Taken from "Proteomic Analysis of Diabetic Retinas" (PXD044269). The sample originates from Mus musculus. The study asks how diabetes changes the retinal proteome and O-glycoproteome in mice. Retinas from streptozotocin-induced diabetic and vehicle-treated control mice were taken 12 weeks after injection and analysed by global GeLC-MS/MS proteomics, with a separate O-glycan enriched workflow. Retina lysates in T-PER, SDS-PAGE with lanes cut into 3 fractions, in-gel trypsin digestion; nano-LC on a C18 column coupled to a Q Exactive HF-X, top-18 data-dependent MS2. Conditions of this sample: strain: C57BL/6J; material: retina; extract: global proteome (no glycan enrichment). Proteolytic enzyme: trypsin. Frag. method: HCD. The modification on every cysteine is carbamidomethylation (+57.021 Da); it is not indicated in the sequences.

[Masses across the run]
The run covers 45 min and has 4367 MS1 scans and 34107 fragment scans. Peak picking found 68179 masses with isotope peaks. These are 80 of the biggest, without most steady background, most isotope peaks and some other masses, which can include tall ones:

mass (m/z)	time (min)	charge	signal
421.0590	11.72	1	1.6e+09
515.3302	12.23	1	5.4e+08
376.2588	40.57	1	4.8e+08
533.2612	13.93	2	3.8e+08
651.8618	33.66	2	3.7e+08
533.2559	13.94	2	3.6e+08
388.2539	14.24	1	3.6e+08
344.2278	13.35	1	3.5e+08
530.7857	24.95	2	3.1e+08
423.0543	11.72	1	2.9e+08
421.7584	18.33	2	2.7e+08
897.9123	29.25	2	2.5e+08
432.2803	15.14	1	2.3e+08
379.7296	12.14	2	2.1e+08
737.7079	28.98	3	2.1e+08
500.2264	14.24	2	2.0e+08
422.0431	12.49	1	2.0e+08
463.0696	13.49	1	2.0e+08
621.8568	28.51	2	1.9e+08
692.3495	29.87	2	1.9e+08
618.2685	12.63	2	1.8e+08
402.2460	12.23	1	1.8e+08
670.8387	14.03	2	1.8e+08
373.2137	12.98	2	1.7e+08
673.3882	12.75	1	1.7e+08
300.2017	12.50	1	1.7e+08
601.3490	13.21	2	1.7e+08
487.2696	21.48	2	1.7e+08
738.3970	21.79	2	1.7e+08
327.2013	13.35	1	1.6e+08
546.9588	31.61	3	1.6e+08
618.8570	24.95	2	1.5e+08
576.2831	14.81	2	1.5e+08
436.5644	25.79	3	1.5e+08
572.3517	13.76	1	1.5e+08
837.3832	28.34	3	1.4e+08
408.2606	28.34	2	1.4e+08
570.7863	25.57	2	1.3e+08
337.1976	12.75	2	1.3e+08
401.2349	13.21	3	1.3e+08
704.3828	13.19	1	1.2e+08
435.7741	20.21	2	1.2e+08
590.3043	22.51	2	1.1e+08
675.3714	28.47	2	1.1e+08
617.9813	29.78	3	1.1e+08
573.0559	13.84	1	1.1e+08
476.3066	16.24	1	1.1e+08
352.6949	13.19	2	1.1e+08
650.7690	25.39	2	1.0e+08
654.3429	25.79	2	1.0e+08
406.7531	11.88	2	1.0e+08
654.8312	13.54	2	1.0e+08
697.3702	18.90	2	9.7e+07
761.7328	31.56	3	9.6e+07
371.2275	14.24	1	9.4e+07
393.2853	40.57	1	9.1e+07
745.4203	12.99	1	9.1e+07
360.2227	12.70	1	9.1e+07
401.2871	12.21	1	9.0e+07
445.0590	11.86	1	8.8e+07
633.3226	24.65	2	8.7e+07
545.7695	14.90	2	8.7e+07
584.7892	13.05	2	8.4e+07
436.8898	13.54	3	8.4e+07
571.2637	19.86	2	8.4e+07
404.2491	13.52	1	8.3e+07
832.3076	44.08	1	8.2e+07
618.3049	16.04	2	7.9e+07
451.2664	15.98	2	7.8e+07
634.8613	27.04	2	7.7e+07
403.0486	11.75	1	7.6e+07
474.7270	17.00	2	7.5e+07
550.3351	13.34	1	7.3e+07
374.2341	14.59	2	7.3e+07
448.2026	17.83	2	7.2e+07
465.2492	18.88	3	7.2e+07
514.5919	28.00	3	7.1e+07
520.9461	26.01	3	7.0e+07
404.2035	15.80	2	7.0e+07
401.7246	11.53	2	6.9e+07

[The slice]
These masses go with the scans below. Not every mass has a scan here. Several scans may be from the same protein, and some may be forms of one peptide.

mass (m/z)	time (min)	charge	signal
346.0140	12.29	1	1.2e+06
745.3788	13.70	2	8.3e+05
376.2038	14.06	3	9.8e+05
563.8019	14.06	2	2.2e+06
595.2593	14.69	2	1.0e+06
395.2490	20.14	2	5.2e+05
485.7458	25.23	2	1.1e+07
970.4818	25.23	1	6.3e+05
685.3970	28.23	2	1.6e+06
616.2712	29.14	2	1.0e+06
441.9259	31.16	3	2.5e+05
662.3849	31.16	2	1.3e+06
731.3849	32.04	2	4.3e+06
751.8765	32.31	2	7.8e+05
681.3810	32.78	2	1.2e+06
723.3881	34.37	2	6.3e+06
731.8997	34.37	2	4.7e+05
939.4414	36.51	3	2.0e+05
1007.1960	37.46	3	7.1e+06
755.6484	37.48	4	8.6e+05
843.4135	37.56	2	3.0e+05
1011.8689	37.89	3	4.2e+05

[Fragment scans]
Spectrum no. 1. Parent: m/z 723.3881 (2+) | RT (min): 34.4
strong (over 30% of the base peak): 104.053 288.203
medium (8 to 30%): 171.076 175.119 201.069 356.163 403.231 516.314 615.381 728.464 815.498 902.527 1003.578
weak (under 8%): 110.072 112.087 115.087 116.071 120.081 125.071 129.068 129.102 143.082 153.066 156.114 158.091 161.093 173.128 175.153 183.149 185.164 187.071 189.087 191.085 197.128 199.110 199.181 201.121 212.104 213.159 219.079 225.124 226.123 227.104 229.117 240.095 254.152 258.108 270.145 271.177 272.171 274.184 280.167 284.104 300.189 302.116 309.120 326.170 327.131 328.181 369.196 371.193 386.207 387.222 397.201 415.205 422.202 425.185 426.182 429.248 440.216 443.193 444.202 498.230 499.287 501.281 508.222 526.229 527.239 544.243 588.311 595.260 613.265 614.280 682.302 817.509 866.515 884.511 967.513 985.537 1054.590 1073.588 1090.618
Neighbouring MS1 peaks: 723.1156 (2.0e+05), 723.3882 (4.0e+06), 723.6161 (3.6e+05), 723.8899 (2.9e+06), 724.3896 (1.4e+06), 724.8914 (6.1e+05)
Peak labels:
y1 +R	175.119
y2 +L	288.203
y3 +D	403.231
y4 +L	516.314
y5 +V	615.381
y6 +L	728.464
y7 +S	815.498
y8 +S	902.527
y9 +T	1003.578
y10 +S	1090.618
b2 +(-17.03)-QL	225.124
b3 +M	356.163
b4 +S	443.193
b5 +T	544.243
y1-17	158.091
y2-17	271.177
y3-17	386.207
y4-17	499.287
y8-18	884.511
y10-17	1073.588
b4-18	425.185
b5-18	526.229
b6-18	613.265
a2	197.128
ST-28 internal	161.093
ST-18 internal	171.076
SL-28 internal	173.128
LV-28 internal	185.164
ST internal	189.087
MS-28 internal	191.085
MS-18 internal	201.069
SL internal	201.121
LV internal	213.159
MS internal	219.079
LD internal	229.117
SSLV internal	387.222
M immonium	104.053
R-17 immonium	112.087
Ranked matches:
- (-17.03)-QLMSTSSLVLDLR, probability 99%
From: a variant or close relative of Retinol-binding protein 3 (Rbp3, P49194)

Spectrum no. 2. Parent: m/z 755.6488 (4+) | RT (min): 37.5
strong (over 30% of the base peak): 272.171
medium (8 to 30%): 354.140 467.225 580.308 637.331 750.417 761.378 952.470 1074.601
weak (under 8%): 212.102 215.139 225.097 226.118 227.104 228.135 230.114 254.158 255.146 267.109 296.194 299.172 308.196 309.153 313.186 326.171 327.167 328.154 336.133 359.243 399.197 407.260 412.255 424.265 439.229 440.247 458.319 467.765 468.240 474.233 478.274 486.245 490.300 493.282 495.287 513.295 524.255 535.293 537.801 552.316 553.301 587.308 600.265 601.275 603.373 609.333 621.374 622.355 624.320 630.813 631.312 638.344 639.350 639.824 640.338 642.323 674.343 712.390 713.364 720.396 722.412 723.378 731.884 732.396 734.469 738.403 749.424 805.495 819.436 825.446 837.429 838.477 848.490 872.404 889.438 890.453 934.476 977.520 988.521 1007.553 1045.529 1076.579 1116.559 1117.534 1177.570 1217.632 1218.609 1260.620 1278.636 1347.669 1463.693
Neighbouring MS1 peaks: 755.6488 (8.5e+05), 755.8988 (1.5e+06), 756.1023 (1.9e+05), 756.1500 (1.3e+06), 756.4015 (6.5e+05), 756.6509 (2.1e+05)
Peak labels:
y2 +PR	272.171
y4 +SD	474.233
y5 +L	587.308
y6 +S	674.343
y7 +S	761.378
y8 +Q	889.438
y9 +V	988.521
y10 +G	1045.529
y11 +A	1116.559
y12 +T	1217.632
b2 +SH	225.097
b3 +E	354.140
b4 +I	467.225
b5 +L	580.308
b6 +G	637.331
b7 +I	750.417
b9 +SD	952.470
b11 +PQ	1177.570
b12 +T	1278.636
b12^2+	639.824
b14^2+ +LA	731.884
y2-17	255.146
y8-17	872.404
y9-17^2+	486.245
y19-17^2+	977.520
b3-18	336.133
b7-18	732.396
b8-18	819.436
b9-18	934.476
b12-18	1260.620
b12-18^2+	630.813
b12-17^2+	631.312
b14-17^2+	723.378
b20-18^2+	1007.553
a4	439.229
a5	552.316
a6	609.333
QT-18 internal	212.102
TL internal	215.139
PQ internal	226.118
QV internal	228.135
QT internal	230.114
HE internal	267.109
AQV internal	299.172
PQT-18 internal	309.153
LAQ internal	313.186
PQT internal	327.167
LAQV internal	412.255
PQTLAQ internal	639.350
Ranked matches:
- SHEILGISDPQTLAQVLTAGVQSSLSDPR, probability 99%
From: Retinol-binding protein 3 (Rbp3, P49194)

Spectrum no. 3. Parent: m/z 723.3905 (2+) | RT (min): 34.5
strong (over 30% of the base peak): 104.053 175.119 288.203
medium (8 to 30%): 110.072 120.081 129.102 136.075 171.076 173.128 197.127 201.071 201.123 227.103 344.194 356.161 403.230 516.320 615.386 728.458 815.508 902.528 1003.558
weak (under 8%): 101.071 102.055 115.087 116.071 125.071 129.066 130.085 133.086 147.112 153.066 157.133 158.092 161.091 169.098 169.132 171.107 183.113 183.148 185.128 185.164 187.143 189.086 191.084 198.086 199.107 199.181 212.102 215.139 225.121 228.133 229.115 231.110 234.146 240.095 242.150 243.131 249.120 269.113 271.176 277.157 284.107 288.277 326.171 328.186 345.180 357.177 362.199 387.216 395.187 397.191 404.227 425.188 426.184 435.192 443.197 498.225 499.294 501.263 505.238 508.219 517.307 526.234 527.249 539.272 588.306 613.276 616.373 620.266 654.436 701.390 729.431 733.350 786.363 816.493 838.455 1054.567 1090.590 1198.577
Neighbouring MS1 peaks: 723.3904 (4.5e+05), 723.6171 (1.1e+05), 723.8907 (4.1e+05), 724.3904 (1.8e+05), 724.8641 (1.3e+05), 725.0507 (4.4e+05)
Same precursor as scan 1 and at about the same time. Shared peaks include scan 1's y2, y3, y4, y5, y6, y7, y8 and y9.
Peak labels:
y1 +R	175.119
y2 +L	288.203
y3 +D	403.230
y4 +L	516.320
y5 +V	615.386
y6 +L	728.458
y7 +S	815.508
y8 +S	902.528
y9 +T	1003.558
y10 +S	1090.590
b2 +(-17.03)-QL	225.121
b3 +M	356.161
b4 +S	443.197
y1-17	158.092
y2-17	271.176
y4-17	499.294
b4-18	425.188
b5-18	526.234
b6-18	613.276
a2	197.127
ST-28 internal	161.091
ST-18 internal	171.076
SL-28 internal	173.128
SL-18 internal	183.113
ST internal	189.086
SL internal	201.123
VLD internal	328.186
Q immonium	101.071
M immonium	104.053
Ranked matches:
- (-17.03)-QLMSTSSLVLDLR, probability 99%
From: a variant or close relative of Retinol-binding protein 3 (Rbp3, P49194)

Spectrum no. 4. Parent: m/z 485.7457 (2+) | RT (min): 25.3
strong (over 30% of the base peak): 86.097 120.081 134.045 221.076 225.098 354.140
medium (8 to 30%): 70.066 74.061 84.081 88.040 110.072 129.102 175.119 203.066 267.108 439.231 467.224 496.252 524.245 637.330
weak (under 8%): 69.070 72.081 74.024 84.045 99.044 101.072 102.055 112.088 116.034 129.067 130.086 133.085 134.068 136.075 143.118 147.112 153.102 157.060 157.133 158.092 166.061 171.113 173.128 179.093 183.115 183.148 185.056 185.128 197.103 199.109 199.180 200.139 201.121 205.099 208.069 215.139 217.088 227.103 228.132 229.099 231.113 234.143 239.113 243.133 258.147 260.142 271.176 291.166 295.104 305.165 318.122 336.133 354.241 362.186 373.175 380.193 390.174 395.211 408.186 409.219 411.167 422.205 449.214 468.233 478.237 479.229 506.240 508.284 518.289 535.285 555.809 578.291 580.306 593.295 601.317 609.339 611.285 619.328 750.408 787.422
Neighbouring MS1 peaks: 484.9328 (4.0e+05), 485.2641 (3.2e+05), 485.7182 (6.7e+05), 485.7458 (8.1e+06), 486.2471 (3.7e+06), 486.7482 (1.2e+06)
Compared with scan 2, the neutral mass is about 2049.09 Da lighter. Recurring here: scan 2's b2, b3, b4, b5, b6 and b7.
Peak labels:
y1 +D	134.045
y2 +S	221.076
b2 +SH	225.098
b3 +E	354.140
b4 +I	467.224
b5 +L	580.306
b6 +G	637.330
b7 +I	750.408
y1-18	116.034
y2-18	203.066
y4-18	373.175
b3-18	336.133
b4-18	449.214
a2	197.103
a4	439.231
LG-28 internal	143.118
LG internal	171.113
IS-28 internal	173.128
IS internal	201.121
EI-28 internal	215.139
HE-28 internal	239.113
EI internal	243.133
HE internal	267.108
HEI internal	380.193
E-18 immonium	84.045
L/I immonium	86.097
D immonium	88.040
E immonium	102.055
H immonium	110.072
Ranked matches:
- SHEILGISD, probability 99%
From: Retinol-binding protein 3 (Rbp3, P49194)

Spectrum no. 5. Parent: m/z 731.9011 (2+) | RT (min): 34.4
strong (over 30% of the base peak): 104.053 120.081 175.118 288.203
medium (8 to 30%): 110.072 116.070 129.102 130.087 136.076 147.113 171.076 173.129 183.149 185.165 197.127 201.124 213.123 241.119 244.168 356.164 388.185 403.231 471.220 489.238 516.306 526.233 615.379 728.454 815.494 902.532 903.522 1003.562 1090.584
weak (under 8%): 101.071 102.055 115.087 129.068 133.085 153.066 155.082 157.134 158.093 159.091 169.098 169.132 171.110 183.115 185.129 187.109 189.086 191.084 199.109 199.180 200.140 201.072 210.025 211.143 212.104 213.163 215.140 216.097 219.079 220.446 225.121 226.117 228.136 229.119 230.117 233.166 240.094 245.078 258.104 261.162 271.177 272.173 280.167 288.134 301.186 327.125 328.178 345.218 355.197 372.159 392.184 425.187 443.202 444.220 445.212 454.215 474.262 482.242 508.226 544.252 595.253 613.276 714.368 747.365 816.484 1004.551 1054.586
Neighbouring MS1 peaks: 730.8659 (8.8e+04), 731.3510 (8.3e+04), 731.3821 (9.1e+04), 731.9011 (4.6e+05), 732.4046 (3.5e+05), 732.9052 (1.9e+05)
Relative to scan 3, this peptide measures about 17.02 Da heavier. Shared peaks include that scan's y2, y3, y4, y5, y6, y7, y8 and y9.
Peak labels:
y1 +R	175.118
y2 +L	288.203
y3 +D	403.231
y4 +L	516.306
y5 +V	615.379
y6 +L	728.454
y7 +S	815.494
y8 +S	902.532
y9 +T	1003.562
y1-17	158.093
y2-17	271.177
b2-17	225.121
b3-17	356.164
b4-17	443.202
b5-17	544.252
a1	101.071
M immonium	104.053
Ranked matches:
- QLMSTSSLVLDLR, probability 99%
From: a variant or close relative of Retinol-binding protein 3 (Rbp3, P49194)

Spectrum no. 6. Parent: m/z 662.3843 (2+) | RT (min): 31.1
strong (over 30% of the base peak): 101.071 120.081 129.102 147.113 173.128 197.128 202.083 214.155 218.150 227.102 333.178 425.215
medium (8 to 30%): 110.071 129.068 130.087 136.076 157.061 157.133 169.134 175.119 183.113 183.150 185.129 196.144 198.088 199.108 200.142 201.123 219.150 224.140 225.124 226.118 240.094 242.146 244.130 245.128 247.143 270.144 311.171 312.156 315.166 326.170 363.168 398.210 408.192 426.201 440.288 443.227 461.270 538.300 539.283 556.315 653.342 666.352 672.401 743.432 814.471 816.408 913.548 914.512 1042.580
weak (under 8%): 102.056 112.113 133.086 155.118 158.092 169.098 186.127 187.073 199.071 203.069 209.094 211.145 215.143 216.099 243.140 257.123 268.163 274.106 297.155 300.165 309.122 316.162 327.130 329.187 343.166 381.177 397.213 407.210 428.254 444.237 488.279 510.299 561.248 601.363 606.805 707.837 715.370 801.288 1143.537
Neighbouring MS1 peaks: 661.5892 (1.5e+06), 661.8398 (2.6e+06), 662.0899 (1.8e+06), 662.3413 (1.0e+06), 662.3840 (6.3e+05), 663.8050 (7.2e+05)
Peak labels:
y1 +R	175.119
y4 +AIE	488.279
y5 +L	601.363
y6 +A	672.401
y7 +A	743.432
y8 +A	814.471
y9 +V	913.548
y10 +E	1042.580
b2 +AL	185.129
b5 +PEV	510.299
y1-17	158.092
a2	157.133
E immonium	102.056
Ranked matches:
- ALPEVAAALAIER, probability 90%
From: Retinal guanylyl cyclase 2 (Gucy2f, Q5SDA5)

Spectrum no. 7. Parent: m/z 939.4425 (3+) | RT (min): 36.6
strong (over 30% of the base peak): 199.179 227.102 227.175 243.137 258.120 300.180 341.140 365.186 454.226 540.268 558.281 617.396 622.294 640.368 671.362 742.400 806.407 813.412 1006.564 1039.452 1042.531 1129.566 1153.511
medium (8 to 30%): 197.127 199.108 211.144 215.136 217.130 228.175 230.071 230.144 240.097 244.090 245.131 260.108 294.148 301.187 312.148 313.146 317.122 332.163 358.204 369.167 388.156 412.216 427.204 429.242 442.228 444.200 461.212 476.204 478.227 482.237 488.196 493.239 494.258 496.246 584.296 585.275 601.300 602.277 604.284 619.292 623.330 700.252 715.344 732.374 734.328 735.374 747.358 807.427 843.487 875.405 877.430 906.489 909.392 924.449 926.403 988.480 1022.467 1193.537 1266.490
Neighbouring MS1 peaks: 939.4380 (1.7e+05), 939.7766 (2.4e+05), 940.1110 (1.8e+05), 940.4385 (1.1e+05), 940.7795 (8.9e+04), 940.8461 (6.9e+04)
Peak labels:
y2 +M(+15.99)K	294.148
y3 +A	365.186
y4 +Q	493.239
y5 +E	622.294
y6 +I	735.374
y7 +A	806.407
y8 +A	877.430
b2 +IL	227.175
y3-64	301.187
y4-64	429.242
y5-18	604.284
y9-17	988.480
y9-18^2+	494.258
y11-64	1129.566
b7-17	875.405
b8-17	1022.467
a2	199.179
Ranked matches:
- ILLDNYCFPENLMGMQAAIEQAM(+15.99)K, probability 90%
From: Retinol-binding protein 3 (Rbp3, P49194)

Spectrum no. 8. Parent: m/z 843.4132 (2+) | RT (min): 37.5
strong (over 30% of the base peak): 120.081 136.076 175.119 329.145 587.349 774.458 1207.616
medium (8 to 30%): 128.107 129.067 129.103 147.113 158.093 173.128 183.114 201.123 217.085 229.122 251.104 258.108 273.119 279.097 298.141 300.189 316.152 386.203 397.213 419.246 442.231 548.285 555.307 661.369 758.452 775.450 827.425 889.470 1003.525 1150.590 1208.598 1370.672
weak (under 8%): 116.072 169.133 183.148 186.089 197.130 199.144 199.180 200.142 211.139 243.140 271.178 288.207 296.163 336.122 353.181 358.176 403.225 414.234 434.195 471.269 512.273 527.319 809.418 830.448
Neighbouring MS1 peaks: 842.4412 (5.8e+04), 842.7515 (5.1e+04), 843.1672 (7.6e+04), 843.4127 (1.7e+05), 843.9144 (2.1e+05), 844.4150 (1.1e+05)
Peak labels:
y1 +R	175.119
y2 +L	288.207
y3 +M	419.246
y4 +E	548.285
y5 +L	661.369
y6 +I	774.458
y7 +D	889.470
y8 +N	1003.525
y9 +F	1150.590
y10 +G	1207.616
y11 +Y	1370.672
b2 +VT	201.123
b3 +D	316.152
y1-17	158.093
y2-17	271.178
b2-18	183.114
b3-18	298.141
a2	173.128
DY-28 internal	251.104
DY internal	279.097
F immonium	120.081
Y immonium	136.076
Ranked matches:
- VTDYGFNDILEMLR, probability 99%
From: Retinal guanylyl cyclase 2 (Gucy2f, Q5SDA5)

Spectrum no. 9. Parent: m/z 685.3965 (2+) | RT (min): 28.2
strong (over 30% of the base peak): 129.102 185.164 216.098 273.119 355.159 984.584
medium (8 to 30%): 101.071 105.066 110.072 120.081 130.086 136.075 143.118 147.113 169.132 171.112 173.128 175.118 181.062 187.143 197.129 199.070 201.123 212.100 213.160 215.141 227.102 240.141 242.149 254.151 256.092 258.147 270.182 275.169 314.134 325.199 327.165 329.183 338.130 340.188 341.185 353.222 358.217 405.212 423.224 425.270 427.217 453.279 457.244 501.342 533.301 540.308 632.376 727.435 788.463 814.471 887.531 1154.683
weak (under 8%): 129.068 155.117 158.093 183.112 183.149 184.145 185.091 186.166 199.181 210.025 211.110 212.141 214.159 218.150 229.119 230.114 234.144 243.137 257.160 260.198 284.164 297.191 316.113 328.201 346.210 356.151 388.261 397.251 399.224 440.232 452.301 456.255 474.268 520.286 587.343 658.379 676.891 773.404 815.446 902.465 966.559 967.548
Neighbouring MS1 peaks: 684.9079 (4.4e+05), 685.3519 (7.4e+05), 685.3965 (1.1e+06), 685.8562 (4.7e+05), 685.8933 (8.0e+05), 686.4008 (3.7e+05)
Peak labels:
y1 +R	175.118
y5	533.301
y6 +V	632.376
y8 +GV	788.463
y9 +V	887.531
y10 +P	984.584
y12 +GL	1154.683
b2 +SQ	216.098
b3 +G	273.119
y1-17	158.093
y10-17	967.548
b2-17	199.070
b3-17	256.092
PVG internal	254.151
Q immonium	101.071
Ranked matches:
- SQGLPVGVVLTSGR, probability 99%
From: Retinal guanylyl cyclase 2 (Gucy2f, Q5SDA5)
Likely interfering peptide: VLGATLSPELIQK (2+), giving y1 147.113, b2 213.160, b3 270.182, y2 275.169, y4 501.342, y6 727.435, y7 814.471

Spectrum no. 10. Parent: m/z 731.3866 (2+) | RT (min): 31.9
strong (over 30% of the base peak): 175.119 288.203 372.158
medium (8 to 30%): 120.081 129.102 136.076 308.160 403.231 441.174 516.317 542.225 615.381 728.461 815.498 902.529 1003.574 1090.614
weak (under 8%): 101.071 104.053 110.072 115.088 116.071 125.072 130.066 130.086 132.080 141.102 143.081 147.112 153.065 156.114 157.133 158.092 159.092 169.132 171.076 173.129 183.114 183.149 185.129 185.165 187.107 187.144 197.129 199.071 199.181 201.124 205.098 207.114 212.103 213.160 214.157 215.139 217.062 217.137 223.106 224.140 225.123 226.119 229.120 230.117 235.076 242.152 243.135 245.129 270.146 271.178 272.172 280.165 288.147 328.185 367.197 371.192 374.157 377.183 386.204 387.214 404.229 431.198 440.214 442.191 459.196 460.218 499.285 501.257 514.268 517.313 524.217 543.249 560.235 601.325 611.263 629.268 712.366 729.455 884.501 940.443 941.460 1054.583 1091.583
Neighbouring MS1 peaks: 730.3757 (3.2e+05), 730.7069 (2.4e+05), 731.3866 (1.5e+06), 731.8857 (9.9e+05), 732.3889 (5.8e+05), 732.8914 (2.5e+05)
Compared with scan 3, this peptide measures about 15.99 Da heavier. Shared peaks include scan 3's y3, y4, y5, y6, y7, y8, y9 and y10. Shifted by that mass: that scan's b3 to 372.158, b4 to 459.196.
Peak labels:
y1 +R	175.119
y2 +L	288.203
y3 +D	403.231
y4 +L	516.317
y5 +V	615.381
y6 +L	728.461
y7 +S	815.498
y8 +S	902.529
y9 +T	1003.574
y10 +S	1090.614
b2 +(-17.03)-QL	225.123
b3 +M(+15.99)	372.158
b4 +S	459.196
b5 +T	560.235
y1-17	158.092
y2-17	271.178
y3-17	386.204
y4-17	499.285
b2-18	207.114
b3-64	308.160
b4-18	441.174
b5-18	542.225
a2	197.129
a4	431.198
SL-28 internal	173.129
SL-18 internal	183.114
LV-28 internal	185.165
SL internal	201.124
LV internal	213.160
M(+15.99)S-18 internal	217.062
LD internal	229.120
M(+15.99)S internal	235.076
VLD internal	328.185
Q immonium	101.071
M immonium	104.053
Ranked matches:
- (-17.03)-QLM(+15.99)STSSLVLDLR, probability 99%
From: a variant or close relative of Retinol-binding protein 3 (Rbp3, P49194)

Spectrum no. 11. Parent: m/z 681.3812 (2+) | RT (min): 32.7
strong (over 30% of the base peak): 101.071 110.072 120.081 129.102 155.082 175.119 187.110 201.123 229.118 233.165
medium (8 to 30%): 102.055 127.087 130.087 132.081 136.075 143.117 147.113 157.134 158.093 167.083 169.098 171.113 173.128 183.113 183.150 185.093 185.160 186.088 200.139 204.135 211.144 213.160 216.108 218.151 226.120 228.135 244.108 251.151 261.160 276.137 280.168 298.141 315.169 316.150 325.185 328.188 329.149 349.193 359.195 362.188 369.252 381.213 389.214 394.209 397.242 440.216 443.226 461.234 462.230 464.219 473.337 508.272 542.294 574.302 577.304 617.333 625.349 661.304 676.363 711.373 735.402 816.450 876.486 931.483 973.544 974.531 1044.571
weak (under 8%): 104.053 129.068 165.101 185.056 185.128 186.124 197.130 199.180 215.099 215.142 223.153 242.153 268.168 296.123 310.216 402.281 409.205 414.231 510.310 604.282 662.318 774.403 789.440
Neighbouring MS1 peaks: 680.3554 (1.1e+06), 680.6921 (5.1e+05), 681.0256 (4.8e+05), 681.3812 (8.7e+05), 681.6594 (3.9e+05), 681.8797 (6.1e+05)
Peak labels:
y1 +K	147.113
y2 +A	218.151
y3 +M	349.193
y4 +D	464.219
y5 +L	577.304
y6 +V	676.363
y7 +L	789.440
y8 +S	876.486
y9 +P	973.544
b2 +LF	261.160
b3 +Q	389.214
y1-18	129.102
y1-17	130.087
y2-18	200.139
y2-17	201.123
y10-18^2+	542.294
a2	233.165
VLD internal	328.188
PSLV internal	397.242
Q immonium	101.071
M immonium	104.053
F immonium	120.081
Ranked matches:
- LFQPSLVLDMAK, probability 99%
From: Retinol-binding protein 3 (Rbp3, P49194)

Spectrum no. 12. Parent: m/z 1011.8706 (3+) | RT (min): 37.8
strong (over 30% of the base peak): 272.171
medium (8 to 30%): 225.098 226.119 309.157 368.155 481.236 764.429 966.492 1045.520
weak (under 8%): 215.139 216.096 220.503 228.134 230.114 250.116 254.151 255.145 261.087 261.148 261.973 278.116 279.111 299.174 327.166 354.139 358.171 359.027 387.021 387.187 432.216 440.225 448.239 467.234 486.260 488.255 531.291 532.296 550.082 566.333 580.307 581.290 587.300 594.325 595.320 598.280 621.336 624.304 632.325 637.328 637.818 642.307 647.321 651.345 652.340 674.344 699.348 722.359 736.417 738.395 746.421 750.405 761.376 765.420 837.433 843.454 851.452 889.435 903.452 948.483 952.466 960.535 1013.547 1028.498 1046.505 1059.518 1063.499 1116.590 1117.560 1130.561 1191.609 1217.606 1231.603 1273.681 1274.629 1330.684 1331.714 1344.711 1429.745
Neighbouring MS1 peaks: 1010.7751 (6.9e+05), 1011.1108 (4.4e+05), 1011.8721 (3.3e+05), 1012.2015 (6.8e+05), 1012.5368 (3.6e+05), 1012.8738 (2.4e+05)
Against scan 2, the neutral mass is about 14.02 Da heavier. Recurring here: that scan's b2, y2, y6, y7, y8, y10 and y12. Moved by the same mass: scan 2's b3 to 368.155, b5 to 594.325, b6 to 651.345, b7 to 764.429, b9 to 966.492.
Peak labels:
y2 +PR	272.171
y6	674.344
y7 +S	761.376
y8 +Q	889.435
y10 +GV	1045.520
y12 +TA	1217.606
y13 +L	1330.684
y14 +V	1429.745
b2 +SH	225.098
b3 +E(+14.02)	368.155
b4 +I	481.236
b5 +L	594.325
b6 +G	651.345
b7 +I	764.429
b8 +S	851.452
b9 +D	966.492
b11 +PQ	1191.609
y2-17	255.145
y10-17	1028.498
b7-18	746.421
b9-18	948.483
b11-18^2+	587.300
b12-18	1274.629
b12-18^2+	637.818
b16-18^2+	843.454
TL internal	215.139
QS internal	216.096
PQ internal	226.119
QV internal	228.134
QT internal	230.114
PQT-18 internal	309.157
PQT internal	327.166
Ranked matches:
- SHE(+14.02)ILGISDPQTLAQVLTAGVQSSLSDPR, probability 90%
From: Retinol-binding protein 3 (Rbp3, P49194)

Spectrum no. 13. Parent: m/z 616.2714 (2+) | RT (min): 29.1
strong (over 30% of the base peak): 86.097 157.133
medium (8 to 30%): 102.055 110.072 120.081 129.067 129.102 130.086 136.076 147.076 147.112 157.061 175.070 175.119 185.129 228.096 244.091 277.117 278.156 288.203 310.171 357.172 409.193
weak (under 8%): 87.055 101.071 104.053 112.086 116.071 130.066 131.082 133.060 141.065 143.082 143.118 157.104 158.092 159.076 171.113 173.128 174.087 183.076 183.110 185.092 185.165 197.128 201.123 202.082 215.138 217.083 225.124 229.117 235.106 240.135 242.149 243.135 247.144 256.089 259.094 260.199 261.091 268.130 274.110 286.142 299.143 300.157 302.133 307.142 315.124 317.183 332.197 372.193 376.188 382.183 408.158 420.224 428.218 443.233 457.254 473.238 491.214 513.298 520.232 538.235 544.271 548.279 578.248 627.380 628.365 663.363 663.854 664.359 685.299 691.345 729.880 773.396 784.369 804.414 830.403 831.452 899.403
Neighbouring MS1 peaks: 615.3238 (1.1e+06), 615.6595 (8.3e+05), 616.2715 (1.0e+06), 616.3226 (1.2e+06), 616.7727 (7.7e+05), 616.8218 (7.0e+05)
Peak labels:
y1 +K	147.112
y2 +M	278.156
y3 +M	409.193
y4 +E	538.235
y5 +F	685.299
y6 +V	784.369
y7 +D	899.403
b2 +SS	175.070
y1-18	129.102
y1-17	130.086
y4-18	520.232
b2-18	157.061
b3-18	228.096
b4-18	315.124
a2	147.076
SDV internal	302.133
VFE internal	376.188
FEM internal	408.158
DVFE internal	491.214
E immonium	102.055
M immonium	104.053
F immonium	120.081
Ranked matches:
- SSASDVFEMMK, probability 99%
From: Retinal guanylyl cyclase 2 (Gucy2f, Q5SDA5)

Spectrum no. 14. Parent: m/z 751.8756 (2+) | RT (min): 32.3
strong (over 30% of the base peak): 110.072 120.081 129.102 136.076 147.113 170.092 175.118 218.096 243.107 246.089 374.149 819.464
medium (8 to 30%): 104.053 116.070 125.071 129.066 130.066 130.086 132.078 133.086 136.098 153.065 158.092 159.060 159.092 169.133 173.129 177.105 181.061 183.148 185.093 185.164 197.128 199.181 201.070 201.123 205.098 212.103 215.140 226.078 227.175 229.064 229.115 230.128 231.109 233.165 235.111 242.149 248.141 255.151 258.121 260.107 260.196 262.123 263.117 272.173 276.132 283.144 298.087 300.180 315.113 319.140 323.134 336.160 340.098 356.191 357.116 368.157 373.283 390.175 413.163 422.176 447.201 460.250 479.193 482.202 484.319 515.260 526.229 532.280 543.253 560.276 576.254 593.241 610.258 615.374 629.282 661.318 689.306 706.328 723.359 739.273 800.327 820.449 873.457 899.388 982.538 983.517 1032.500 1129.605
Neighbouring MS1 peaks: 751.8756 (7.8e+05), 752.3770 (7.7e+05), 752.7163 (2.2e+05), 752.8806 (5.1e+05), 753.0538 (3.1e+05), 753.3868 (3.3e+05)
Peak labels:
y1 +K	147.113
y2 +I	260.196
y3 +L	373.283
y5 +NQ	615.374
y7 +GF	819.464
y8 +Y	982.538
y9 +F	1129.605
b2 +NM	246.089
b3 +Q	374.149
y1-18	129.102
y1-17	130.086
y4-17	484.319
b2-17	229.064
b3-17	357.116
a2	218.096
GFN internal	319.140
NQL internal	356.191
FYG internal	368.157
FNQ internal	390.175
GFNQ internal	447.201
YGFN internal	482.202
M immonium	104.053
F immonium	120.081
Y immonium	136.076
Ranked matches:
- NMQFYGFNQLIK, probability 99%
From: Retinal guanylyl cyclase 2 (Gucy2f, Q5SDA5)

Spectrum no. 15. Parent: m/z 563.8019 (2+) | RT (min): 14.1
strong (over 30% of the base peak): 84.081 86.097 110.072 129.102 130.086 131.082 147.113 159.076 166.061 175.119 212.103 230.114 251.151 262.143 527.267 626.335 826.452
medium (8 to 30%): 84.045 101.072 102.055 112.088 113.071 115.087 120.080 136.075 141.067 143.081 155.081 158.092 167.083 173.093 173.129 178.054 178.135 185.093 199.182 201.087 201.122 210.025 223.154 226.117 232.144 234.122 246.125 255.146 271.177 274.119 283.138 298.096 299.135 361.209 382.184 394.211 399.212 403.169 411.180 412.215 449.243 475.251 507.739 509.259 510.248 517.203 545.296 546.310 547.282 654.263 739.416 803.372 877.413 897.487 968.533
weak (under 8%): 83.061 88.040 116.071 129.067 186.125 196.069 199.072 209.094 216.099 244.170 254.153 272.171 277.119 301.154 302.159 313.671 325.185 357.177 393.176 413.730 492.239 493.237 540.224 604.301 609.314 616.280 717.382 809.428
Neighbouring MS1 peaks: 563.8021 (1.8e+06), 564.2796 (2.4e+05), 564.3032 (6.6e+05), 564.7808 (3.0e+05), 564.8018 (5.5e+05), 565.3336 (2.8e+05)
Peak labels:
y1 +R	175.119
y3 +HS	399.212
y4 +Q	527.267
y5 +V	626.335
y5^2+	313.671
y6 +L	739.416
y7 +S	826.452
y7^2+	413.730
y8 +A	897.487
y8^2+	449.243
y9 +A	968.533
b2 +AS	159.076
b3 +A	230.114
b4 +A	301.154
y1-17	158.092
y3-17	382.184
y4-18	509.259
y4-17	510.248
y5-17	609.314
y6-18^2+	361.209
y7-17	809.428
b2-18	141.067
b3-18	212.103
b4-18	283.138
a2	131.082
AA-28 internal	115.087
AA internal	143.081
SL-28 internal	173.129
SL internal	201.122
Q-17 immonium	84.045
L/I immonium	86.097
Q immonium	101.072
H immonium	110.072
R-17 immonium	112.088
Ranked matches:
- ASAASLVQHSR, probability 99%
From: Retinal guanylyl cyclase 2 (Gucy2f, Q5SDA5)

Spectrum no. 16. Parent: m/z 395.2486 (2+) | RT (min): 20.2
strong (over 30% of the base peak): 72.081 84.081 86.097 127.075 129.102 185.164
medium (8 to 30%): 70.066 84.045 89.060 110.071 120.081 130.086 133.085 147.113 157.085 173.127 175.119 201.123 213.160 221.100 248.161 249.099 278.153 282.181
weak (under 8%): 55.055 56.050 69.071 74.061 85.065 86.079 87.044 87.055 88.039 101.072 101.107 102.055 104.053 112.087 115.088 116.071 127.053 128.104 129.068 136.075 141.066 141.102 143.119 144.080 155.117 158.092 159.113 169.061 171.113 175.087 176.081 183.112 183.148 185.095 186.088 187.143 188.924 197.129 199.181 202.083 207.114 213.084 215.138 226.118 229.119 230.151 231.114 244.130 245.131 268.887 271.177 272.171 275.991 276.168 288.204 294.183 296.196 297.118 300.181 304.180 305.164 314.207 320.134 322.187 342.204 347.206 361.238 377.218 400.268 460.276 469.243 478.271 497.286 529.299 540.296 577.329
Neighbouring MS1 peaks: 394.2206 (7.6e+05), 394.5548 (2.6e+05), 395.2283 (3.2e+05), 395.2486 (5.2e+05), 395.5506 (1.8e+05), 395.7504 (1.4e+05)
Peak labels:
y1 +K	147.113
y2 +M	278.153
y3 +V	377.218
y4 +T	478.271
y5 +V	577.329
b2 +VL	213.160
y1-18	129.102
y1-17	130.086
a2	185.164
LVT-18 internal	296.196
LVT internal	314.207
V immonium	72.081
T immonium	74.061
K-17 immonium	84.081
L/I immonium	86.097
K immonium	101.107
M immonium	104.053
Ranked matches:
- VLVTVMK, probability 70%
From: Retinal guanylyl cyclase 2 (Gucy2f, Q5SDA5), if the peptide is right

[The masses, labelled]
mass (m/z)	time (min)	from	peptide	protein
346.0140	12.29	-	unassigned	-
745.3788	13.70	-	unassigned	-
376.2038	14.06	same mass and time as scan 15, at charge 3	ASAASLVQHSR	Gucy2f
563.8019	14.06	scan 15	ASAASLVQHSR	Gucy2f
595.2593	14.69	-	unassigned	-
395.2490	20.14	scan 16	VLVTVMK (uncertain)	Gucy2f, if the peptide is right
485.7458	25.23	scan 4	SHEILGISD	Rbp3
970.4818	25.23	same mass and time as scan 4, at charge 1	SHEILGISD	Rbp3
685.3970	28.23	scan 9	SQGLPVGVVLTSGR	Gucy2f
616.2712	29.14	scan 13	SSASDVFEMMK	Gucy2f
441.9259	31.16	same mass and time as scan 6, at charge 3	ALPEVAAALAIER	Gucy2f
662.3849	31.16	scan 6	ALPEVAAALAIER	Gucy2f
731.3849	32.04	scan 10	(-17.03)-QLM(+15.99)STSSLVLDLR	a variant or close relative of Rbp3
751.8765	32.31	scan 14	NMQFYGFNQLIK	Gucy2f
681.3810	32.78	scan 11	LFQPSLVLDMAK	Rbp3
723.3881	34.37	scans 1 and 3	(-17.03)-QLMSTSSLVLDLR	a variant or close relative of Rbp3
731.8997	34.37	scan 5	QLMSTSSLVLDLR	a variant or close relative of Rbp3
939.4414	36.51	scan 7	ILLDNYCFPENLMGMQAAIEQAM(+15.99)K	Rbp3
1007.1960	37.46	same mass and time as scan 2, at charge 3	SHEILGISDPQTLAQVLTAGVQSSLSDPR	Rbp3
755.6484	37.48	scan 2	SHEILGISDPQTLAQVLTAGVQSSLSDPR	Rbp3
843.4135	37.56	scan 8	VTDYGFNDILEMLR	Gucy2f
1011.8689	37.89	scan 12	SHE(+14.02)ILGISDPQTLAQVLTAGVQSSLSDPR	Rbp3

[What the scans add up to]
- Scans 1, 2, 3, 4, 5, 7, 10, 11 and 12: 5 peptides of Retinol-binding protein 3 (Rbp3, P49194) or of its close relatives.
- Scans 6, 8, 9, 13, 14 and 15: 6 peptides of Retinal guanylyl cyclase 2 (Gucy2f, Q5SDA5). These scans cover residues 70-82, 211-224, 373-395, 589-599 and 686-699 of its 1108 residues. Scan 16 may belong here too.